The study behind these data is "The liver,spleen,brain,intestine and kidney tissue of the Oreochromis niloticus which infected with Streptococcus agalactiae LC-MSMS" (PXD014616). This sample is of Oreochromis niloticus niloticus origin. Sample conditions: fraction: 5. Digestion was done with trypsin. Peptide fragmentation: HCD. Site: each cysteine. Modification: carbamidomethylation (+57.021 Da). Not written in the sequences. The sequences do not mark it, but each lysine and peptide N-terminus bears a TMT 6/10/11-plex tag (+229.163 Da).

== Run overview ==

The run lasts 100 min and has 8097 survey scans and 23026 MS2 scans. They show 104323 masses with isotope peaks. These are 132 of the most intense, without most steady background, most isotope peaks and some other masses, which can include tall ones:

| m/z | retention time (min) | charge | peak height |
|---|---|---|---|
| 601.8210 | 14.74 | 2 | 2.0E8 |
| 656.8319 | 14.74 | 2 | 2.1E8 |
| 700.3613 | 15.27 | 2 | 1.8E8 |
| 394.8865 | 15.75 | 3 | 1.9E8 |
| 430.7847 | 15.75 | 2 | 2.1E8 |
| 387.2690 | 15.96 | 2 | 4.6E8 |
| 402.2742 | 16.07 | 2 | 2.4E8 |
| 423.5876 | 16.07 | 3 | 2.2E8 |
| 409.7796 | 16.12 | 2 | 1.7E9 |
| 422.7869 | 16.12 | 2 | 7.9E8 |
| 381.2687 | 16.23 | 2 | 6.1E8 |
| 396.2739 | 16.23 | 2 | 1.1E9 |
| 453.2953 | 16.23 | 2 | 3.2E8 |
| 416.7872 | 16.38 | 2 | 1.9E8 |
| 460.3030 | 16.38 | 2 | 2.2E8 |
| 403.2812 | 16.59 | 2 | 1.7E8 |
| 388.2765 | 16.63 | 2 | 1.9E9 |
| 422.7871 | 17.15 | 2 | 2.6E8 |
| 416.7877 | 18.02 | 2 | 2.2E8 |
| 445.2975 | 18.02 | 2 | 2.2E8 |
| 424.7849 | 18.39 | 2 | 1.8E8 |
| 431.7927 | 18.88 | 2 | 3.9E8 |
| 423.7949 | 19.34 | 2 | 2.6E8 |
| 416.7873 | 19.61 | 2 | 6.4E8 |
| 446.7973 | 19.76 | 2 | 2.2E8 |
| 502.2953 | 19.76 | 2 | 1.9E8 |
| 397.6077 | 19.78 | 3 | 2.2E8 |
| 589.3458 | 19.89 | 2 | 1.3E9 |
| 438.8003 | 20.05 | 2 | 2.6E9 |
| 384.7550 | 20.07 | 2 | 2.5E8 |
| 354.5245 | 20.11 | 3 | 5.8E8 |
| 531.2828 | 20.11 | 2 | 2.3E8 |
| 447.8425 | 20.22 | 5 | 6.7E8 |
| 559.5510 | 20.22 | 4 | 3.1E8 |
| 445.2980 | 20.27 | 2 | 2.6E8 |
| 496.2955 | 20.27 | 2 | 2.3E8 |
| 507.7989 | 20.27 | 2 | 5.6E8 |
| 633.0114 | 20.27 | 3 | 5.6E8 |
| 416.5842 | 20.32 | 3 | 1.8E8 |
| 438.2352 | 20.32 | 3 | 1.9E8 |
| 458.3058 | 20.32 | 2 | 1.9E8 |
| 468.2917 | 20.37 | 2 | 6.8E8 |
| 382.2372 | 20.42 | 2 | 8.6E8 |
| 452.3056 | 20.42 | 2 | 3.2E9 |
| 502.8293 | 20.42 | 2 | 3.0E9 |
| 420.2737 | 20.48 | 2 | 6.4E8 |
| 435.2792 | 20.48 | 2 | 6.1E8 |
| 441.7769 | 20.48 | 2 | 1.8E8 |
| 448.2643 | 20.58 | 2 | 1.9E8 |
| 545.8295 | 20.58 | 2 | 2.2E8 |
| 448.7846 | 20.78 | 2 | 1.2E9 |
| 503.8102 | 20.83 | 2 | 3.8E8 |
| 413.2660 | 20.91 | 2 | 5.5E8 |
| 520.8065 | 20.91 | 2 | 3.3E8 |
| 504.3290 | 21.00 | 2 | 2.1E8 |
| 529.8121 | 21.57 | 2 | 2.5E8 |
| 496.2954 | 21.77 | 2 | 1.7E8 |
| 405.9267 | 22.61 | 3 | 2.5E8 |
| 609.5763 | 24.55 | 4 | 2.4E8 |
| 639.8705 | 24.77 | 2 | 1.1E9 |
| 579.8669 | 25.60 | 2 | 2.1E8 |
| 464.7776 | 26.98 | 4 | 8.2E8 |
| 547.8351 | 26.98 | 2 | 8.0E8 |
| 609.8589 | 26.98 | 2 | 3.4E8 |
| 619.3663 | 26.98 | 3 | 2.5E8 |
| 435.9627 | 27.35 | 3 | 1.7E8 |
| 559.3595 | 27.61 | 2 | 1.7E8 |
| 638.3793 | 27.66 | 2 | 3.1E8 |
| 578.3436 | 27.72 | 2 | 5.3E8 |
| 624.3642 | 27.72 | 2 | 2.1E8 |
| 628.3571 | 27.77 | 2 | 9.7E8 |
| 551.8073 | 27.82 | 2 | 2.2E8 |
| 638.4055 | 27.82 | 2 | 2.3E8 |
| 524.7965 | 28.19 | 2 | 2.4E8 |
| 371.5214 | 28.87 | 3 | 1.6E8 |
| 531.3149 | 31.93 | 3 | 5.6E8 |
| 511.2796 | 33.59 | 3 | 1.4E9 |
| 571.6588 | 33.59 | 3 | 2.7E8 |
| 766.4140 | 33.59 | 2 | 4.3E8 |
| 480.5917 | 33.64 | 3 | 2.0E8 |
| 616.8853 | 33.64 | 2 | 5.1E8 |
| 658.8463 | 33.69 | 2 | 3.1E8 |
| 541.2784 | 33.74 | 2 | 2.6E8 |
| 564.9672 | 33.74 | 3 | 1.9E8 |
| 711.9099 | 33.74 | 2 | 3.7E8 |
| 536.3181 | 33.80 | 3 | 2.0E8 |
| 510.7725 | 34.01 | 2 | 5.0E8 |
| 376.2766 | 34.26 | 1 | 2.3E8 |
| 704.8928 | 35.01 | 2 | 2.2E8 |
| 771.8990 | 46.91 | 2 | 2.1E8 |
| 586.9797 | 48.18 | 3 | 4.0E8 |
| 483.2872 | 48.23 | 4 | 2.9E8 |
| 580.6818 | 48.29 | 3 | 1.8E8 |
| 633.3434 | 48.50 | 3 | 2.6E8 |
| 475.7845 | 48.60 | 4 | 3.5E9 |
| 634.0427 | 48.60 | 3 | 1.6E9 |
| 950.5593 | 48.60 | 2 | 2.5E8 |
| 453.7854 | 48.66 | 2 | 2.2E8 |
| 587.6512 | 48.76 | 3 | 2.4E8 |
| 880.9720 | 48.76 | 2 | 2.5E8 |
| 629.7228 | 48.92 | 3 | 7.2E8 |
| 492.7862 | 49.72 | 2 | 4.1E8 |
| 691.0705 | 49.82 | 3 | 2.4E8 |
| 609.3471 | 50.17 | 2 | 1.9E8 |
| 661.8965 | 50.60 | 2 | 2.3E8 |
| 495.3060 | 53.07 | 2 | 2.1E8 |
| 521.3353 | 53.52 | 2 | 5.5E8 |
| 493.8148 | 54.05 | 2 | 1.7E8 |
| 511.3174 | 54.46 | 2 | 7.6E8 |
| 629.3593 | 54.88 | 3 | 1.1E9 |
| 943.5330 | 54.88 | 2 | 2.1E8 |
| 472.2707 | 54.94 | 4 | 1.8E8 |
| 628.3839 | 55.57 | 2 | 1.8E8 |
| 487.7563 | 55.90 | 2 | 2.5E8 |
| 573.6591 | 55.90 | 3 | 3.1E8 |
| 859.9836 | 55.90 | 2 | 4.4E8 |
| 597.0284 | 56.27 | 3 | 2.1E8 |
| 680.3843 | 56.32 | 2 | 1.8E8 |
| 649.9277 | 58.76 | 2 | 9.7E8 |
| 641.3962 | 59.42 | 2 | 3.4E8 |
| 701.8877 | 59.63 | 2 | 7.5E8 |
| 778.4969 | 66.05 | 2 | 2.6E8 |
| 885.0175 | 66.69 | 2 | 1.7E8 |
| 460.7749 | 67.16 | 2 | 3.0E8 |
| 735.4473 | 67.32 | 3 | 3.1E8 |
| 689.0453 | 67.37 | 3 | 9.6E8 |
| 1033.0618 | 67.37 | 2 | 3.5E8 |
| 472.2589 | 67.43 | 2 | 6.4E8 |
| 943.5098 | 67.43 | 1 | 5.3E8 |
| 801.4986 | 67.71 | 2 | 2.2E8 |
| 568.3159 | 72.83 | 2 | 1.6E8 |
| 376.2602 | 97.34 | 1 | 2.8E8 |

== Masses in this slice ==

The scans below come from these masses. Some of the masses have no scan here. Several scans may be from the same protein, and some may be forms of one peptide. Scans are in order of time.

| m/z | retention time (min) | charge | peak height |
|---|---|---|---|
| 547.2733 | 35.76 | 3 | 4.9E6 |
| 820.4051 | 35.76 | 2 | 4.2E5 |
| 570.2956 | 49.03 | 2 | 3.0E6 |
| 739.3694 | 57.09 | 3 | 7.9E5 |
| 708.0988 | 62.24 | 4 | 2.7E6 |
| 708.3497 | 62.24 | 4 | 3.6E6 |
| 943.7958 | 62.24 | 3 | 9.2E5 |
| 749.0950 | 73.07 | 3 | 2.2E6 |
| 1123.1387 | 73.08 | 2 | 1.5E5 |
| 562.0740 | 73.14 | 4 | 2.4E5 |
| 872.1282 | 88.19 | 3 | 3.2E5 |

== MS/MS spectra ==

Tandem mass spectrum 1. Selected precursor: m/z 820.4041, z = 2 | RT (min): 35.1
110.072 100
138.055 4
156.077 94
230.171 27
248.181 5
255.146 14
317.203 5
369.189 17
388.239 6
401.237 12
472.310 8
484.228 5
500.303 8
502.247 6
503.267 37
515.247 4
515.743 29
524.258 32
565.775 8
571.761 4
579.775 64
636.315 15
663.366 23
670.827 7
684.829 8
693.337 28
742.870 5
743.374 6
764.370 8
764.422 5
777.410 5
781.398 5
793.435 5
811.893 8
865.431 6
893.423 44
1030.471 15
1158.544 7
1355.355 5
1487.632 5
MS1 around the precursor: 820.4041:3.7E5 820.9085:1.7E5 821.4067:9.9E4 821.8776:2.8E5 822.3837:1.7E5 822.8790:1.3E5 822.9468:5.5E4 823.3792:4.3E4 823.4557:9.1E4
Best hit: SADFNEHQLNVH, probability 0.99
Source protein: Arachidonate 12-lipoxygenase, 12R-type (LOC100706043, A0A669FCD5)
Interpreted peaks:
110.072: immonium H
156.077: y1
230.171: cleaved tag
255.146: y2
317.203: b1
369.189: y3
388.239: b2
503.267: b3
515.743: b7²⁺
579.775: b8²⁺
636.315: b9²⁺
684.829: b10-NH3²⁺
693.337: b10²⁺
742.870: b11²⁺
743.374: b11²⁺ 13C
811.893: precursor-NH3²⁺
865.431: a6
893.423: b6
1030.471: b7
1158.544: b8

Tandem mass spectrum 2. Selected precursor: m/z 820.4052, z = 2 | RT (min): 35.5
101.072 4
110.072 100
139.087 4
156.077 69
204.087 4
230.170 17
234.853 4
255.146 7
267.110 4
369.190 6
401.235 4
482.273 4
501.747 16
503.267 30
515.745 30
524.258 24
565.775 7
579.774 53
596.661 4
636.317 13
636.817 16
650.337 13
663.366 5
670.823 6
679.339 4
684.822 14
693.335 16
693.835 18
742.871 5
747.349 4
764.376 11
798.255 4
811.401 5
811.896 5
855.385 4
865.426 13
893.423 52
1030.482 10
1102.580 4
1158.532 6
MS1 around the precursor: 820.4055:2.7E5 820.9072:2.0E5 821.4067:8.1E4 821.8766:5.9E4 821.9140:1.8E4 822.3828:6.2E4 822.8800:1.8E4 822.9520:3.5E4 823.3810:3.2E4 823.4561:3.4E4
Same precursor as scan 1 and at about the same time. The peaks in common include that scan's b8, b8²⁺, b9²⁺, b10²⁺, b11²⁺, y1, y2 and y3.
Best hit: SADFNEHQLNVH, probability 0.99
Source protein: Arachidonate 12-lipoxygenase, 12R-type (LOC100706043, A0A669FCD5)
Interpreted peaks:
101.072: immonium Q
110.072: immonium H
156.077: y1
230.170: cleaved tag
255.146: y2
267.110: internal EH
369.190: y3
482.273: y4
503.267: b3
515.745: b7²⁺
579.774: b8²⁺
636.317: b9²⁺
636.817: b9²⁺ 13C
650.337: b4
684.822: b10-NH3²⁺
693.335: b10²⁺
693.835: b10²⁺ 13C
742.871: b11²⁺
747.349: b5-NH3
764.376: b5
811.401: precursor-H2O²⁺
811.896: precursor-NH3²⁺
865.426: a6
893.423: b6
1030.482: b7
1158.532: b8

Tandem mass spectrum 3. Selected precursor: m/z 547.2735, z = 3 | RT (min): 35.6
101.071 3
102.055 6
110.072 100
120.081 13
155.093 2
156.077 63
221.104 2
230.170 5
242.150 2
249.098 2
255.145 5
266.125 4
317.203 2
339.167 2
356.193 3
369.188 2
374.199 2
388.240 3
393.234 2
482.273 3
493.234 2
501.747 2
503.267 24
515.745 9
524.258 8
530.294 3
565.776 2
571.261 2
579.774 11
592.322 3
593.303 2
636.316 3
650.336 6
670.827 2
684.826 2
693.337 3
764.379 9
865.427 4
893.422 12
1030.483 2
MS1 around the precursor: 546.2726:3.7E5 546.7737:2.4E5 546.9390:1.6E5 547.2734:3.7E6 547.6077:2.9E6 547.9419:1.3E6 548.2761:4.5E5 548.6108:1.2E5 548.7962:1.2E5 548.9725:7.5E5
The same neutral mass as scan 2, in a different charge state and at about the same time. The peaks in common include that scan's b7²⁺, b8²⁺, b9²⁺, b10²⁺, y1, y2, y3 and y4.
Best hit: SADFNEHQLNVH, probability 0.99
Source protein: Arachidonate 12-lipoxygenase, 12R-type (LOC100706043, A0A669FCD5)
Interpreted peaks:
101.071: immonium Q
102.055: immonium E
110.072: immonium H
120.081: immonium F
156.077: y1
230.170: cleaved tag
242.150: internal QL
255.145: y2
266.125: internal HQ
317.203: b1
356.193: internal QLN
369.188: y3
374.199: y6²⁺
388.240: b2
482.273: y4
503.267: b3
515.745: b7²⁺
571.261: b8-NH3²⁺
579.774: b8²⁺
593.303: y5-NH3
636.316: b9²⁺
650.336: b4
684.826: b10-NH3²⁺
693.337: b10²⁺
764.379: b5
865.427: a6
893.422: b6
1030.483: b7

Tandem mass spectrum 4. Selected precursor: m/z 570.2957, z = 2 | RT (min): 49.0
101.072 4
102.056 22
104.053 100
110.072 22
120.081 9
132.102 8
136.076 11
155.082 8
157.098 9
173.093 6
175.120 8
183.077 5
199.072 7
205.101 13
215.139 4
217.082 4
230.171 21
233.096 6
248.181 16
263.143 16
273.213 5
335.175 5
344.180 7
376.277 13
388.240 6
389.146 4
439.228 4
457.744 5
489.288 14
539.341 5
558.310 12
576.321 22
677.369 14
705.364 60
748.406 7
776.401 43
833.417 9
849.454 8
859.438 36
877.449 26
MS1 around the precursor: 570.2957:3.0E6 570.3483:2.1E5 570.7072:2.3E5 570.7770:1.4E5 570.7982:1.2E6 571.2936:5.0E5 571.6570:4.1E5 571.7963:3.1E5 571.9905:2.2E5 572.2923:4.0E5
Best hit: GTTSEATML, probability 0.99
Source protein: Arachidonate 12-lipoxygenase, 12R-type (LOC100706043, A0A669FCD5)
Interpreted peaks:
102.056: immonium E
104.053: immonium M
132.102: y1
155.082: internal AT-H2O
173.093: internal AT
199.072: internal SE-H2O
205.101: internal TM-CO
217.082: internal SE
230.171: cleaved tag
233.096: internal TM
263.143: y2
388.240: b2
489.288: b3
558.310: b4-H2O
576.321: b4
677.369: a5
705.364: b5
748.406: a6
776.401: b6
849.454: a7
859.438: b7-H2O
877.449: b7

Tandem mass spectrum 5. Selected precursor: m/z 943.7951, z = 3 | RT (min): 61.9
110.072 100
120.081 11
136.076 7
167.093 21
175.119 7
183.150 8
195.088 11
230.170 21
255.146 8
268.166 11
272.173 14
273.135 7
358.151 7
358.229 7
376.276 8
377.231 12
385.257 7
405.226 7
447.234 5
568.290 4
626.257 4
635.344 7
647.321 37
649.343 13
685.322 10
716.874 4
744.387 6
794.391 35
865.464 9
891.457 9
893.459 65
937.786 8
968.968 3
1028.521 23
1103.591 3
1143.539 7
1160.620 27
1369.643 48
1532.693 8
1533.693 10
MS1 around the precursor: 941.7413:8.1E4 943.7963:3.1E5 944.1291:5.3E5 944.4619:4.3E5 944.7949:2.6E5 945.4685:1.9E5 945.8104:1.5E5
Best hit: QSSDFVPLGHYPEDHFTEEIPR, probability 0.99
Source protein: Arachidonate 12-lipoxygenase, 12R-type (LOC100706043, A0A669FCD5)
Interpreted peaks:
110.072: immonium H
120.081: immonium F
136.076: immonium Y
167.093: internal GH-CO
175.119: y1
195.088: internal GH
230.170: cleaved tag
255.146: y2-NH3
268.166: internal PLG
272.173: y2
358.151: internal GHY
358.229: b1
385.257: y3
405.226: internal PLGH
568.290: internal PLGHY
626.257: internal PEDHF
647.321: b4
649.343: b10²⁺
685.322: y11²⁺
744.387: y6
794.391: b5
865.464: a6
891.457: y7
893.459: b6
937.786: precursor-H2O³⁺
968.968: y16²⁺
1028.521: y8
1103.591: b8
1143.539: y9
1160.620: b9
1369.643: y11
1532.693: y12
1533.693: y12 13C

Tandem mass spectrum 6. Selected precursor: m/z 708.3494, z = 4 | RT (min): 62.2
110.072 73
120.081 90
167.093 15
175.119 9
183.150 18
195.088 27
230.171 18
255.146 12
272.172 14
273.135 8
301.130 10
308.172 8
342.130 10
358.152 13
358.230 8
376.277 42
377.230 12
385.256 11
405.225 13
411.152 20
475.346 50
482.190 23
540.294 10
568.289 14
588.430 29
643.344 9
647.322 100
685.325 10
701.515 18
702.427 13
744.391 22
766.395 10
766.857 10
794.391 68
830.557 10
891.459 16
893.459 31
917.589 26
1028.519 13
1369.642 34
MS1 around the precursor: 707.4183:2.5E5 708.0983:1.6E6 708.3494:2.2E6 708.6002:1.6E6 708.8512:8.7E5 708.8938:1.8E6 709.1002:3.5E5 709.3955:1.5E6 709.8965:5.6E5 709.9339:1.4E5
Best hit: QSSDFVPLGHYPEDHFTEEIPR with an M+1 precursor, probability 0.99
Source protein: Arachidonate 12-lipoxygenase, 12R-type (LOC100706043, A0A669FCD5)
Interpreted peaks:
110.072: immonium H
120.081: immonium F
167.093: internal GH-CO
175.119: y1
195.088: internal GH
230.171: cleaved tag
255.146: y2-NH3
272.172: y2
273.135: internal HY-CO
301.130: internal HY
308.172: internal LGH
342.130: internal PED
358.152: internal GHY
358.230: b1
385.256: y3
405.225: internal PLGH
568.289: internal PLGHY
643.344: y5
647.322: b4
685.325: y11²⁺
744.391: y6
766.395: a5
766.857: y12²⁺
794.391: b5
891.459: y7
893.459: b6
1028.519: y8
1369.642: y11

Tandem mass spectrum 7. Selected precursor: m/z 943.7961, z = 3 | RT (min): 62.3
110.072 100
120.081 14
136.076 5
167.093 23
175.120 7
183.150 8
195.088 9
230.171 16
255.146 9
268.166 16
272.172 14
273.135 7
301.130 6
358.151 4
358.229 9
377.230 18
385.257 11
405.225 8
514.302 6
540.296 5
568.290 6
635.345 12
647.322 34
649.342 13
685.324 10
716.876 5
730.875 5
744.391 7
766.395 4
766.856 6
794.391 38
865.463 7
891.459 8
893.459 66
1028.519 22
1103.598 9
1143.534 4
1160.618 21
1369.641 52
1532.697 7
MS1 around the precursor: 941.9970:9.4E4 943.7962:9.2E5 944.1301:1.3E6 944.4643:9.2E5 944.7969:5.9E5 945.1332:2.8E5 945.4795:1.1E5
The same precursor as scan 5 and at about the same time. Recurring here: scan 5's y2, y3, y6, y7, y8, y11, y11²⁺ and y12.
Best hit: QSSDFVPLGHYPEDHFTEEIPR, probability 0.99
Source protein: Arachidonate 12-lipoxygenase, 12R-type (LOC100706043, A0A669FCD5)
Interpreted peaks:
110.072: immonium H
120.081: immonium F
136.076: immonium Y
167.093: internal GH-CO
175.120: y1
195.088: internal GH
230.171: cleaved tag
255.146: y2-NH3
268.166: internal PLG
272.172: y2
273.135: internal HY-CO
301.130: internal HY
358.151: internal GHY
358.229: b1
385.257: y3
405.225: internal PLGH
514.302: y4
568.290: internal PLGHY
647.322: b4
649.342: b10²⁺
685.324: y11²⁺
730.875: b11²⁺
744.391: y6
766.395: a5
766.856: y12²⁺
794.391: b5
865.463: a6
891.459: y7
893.459: b6
1028.519: y8
1103.598: b8
1160.618: b9
1369.641: y11
1532.697: y12

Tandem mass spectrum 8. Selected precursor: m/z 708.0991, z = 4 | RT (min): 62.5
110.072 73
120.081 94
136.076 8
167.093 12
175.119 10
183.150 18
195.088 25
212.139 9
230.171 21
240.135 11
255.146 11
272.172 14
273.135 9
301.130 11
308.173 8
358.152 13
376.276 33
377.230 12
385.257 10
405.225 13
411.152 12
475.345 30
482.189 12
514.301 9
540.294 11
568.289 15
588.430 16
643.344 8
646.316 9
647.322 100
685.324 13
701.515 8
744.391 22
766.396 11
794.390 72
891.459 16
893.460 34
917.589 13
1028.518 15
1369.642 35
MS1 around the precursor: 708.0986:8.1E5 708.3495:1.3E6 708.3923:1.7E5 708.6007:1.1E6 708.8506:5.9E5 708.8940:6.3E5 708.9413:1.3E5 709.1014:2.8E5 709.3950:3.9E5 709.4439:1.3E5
The same neutral mass as scan 7, in a different charge state and at about the same time. Shared peaks include scan 7's y2, y3, y4, y6, y7, y8, y11 and y11²⁺.
Best hit: QSSDFVPLGHYPEDHFTEEIPR, probability 0.99
Source protein: Arachidonate 12-lipoxygenase, 12R-type (LOC100706043, A0A669FCD5)
Interpreted peaks:
110.072: immonium H
120.081: immonium F
136.076: immonium Y
167.093: internal GH-CO
175.119: y1
195.088: internal GH
230.171: cleaved tag
255.146: y2-NH3
272.172: y2
273.135: internal HY-CO
301.130: internal HY
308.173: internal LGH
358.152: internal GHY
385.257: y3
405.225: internal PLGH
514.301: y4
568.289: internal PLGHY
643.344: y5
646.316: y16³⁺
647.322: b4
685.324: y11²⁺
744.391: y6
766.396: a5
794.390: b5
891.459: y7
893.460: b6
1028.518: y8
1369.642: y11

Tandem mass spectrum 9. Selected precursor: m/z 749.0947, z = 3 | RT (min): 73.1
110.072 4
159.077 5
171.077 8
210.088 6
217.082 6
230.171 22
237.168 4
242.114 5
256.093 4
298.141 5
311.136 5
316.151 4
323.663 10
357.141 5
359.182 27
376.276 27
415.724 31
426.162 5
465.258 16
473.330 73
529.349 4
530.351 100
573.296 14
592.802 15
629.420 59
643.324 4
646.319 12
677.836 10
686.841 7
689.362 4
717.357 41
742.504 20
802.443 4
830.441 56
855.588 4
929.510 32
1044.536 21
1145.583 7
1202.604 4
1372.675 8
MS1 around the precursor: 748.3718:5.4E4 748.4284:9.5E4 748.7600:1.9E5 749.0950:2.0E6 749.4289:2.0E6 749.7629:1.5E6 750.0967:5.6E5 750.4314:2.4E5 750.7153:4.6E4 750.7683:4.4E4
Best hit: AGCQAIVDTGTSLIVGPK, probability 0.99
Source protein: Cathepsin D (napsa, I3JPE6)
Interpreted peaks:
159.077: internal TG
217.082: internal DT
230.171: cleaved tag
237.168: y2²⁺
298.141: internal VDT-H2O
316.151: internal VDT
376.276: y1
473.330: y2
530.351: y3
629.420: y4
646.319: b4
689.362: a5
717.357: b5
742.504: y5
802.443: a6
830.441: b6
855.588: y6
929.510: b7
1044.536: b8
1145.583: b9
1202.604: b10
1372.675: b12-H2O

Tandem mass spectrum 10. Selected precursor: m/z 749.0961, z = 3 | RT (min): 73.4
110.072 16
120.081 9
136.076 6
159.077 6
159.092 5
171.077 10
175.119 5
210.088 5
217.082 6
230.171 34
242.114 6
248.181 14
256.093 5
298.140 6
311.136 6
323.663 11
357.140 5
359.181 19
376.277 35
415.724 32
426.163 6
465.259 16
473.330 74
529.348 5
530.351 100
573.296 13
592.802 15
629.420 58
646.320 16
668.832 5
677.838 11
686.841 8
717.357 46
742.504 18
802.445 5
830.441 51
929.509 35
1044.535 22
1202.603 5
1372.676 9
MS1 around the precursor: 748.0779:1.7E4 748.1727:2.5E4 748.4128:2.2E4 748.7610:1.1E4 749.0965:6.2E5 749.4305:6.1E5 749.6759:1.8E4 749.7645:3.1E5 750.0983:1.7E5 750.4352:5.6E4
Same precursor as scan 9 and at about the same time. Recurring here: scan 9's b7, b8, b10, y1, y2, y3, y4 and y5.
Best hit: AGCQAIVDTGTSLIVGPK, probability 0.99
Source protein: Cathepsin D (napsa, I3JPE6)
Interpreted peaks:
159.077: internal TG
217.082: internal DT
230.171: cleaved tag
376.277: y1
473.330: y2
530.351: y3
629.420: y4
646.320: b4
717.357: b5
742.504: y5
802.445: a6
830.441: b6
929.509: b7
1044.535: b8
1202.603: b10
1372.676: b12-H2O

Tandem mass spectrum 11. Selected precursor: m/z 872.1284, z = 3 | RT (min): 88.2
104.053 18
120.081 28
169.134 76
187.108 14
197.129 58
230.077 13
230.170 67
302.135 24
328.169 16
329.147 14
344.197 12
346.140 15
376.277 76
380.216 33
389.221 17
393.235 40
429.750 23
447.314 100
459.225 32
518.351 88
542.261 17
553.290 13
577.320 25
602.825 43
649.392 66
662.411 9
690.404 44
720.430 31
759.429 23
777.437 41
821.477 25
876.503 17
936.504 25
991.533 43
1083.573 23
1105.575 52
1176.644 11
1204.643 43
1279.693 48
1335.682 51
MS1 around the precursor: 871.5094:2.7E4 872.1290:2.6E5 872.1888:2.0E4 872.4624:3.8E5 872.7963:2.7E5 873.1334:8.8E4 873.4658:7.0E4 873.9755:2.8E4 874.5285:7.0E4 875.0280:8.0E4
Best hit: YPSISVDNVMPVFDTAMAAK, probability 0.99
Source protein: Cathepsin D (napsa, I3JPE6)
Interpreted peaks:
104.053: immonium M
120.081: immonium F
169.134: internal PV-CO
187.108: internal SV
197.129: internal PV
230.077: internal DN
230.170: cleaved tag
302.135: internal SVD
328.169: internal VMP
329.147: internal VDN
344.197: internal PVF
376.277: y1
393.235: b1
447.314: y2
459.225: internal PVFD
518.351: y3
577.320: b3
649.392: y4
662.411: a4
690.404: b4
720.430: y5
759.429: b5-H2O
777.437: b5
821.477: y6
876.503: b6
936.504: y7
991.533: b7
1083.573: y8
1105.575: b8
1176.644: a9
1204.643: b9
1279.693: y10
1335.682: b10

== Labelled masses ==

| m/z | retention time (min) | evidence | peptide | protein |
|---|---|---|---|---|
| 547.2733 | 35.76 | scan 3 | SADFNEHQLNVH | Arachidonate 12-lipoxygenase, 12R-type (A0A669FCD5) |
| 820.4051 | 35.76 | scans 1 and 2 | SADFNEHQLNVH | Arachidonate 12-lipoxygenase, 12R-type (A0A669FCD5) |
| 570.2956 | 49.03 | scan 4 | GTTSEATML | Arachidonate 12-lipoxygenase, 12R-type (A0A669FCD5) |
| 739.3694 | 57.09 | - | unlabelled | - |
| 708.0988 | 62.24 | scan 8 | QSSDFVPLGHYPEDHFTEEIPR | Arachidonate 12-lipoxygenase, 12R-type (A0A669FCD5) |
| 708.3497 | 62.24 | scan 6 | QSSDFVPLGHYPEDHFTEEIPR with an M+1 precursor | Arachidonate 12-lipoxygenase, 12R-type (A0A669FCD5) |
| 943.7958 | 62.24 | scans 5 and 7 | QSSDFVPLGHYPEDHFTEEIPR | Arachidonate 12-lipoxygenase, 12R-type (A0A669FCD5) |
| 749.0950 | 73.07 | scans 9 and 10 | AGCQAIVDTGTSLIVGPK | napsa |
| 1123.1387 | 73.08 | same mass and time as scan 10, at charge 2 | AGCQAIVDTGTSLIVGPK | napsa |
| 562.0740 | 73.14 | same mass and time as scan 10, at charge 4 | AGCQAIVDTGTSLIVGPK | napsa |
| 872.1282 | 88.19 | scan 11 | YPSISVDNVMPVFDTAMAAK | napsa |

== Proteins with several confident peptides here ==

- Scans 1, 2, 3, 4, 5, 6, 7 and 8: 3 peptides of Arachidonate 12-lipoxygenase, 12R-type (LOC100706043, A0A669FCD5). These scans cover residues 356-367, 577-585 and 607-628 of its 670 residues.
- Scans 9, 10 and 11: 2 peptides of Cathepsin D (napsa, I3JPE6). These scans cover residues 190-209 and 275-292 of its 397 residues.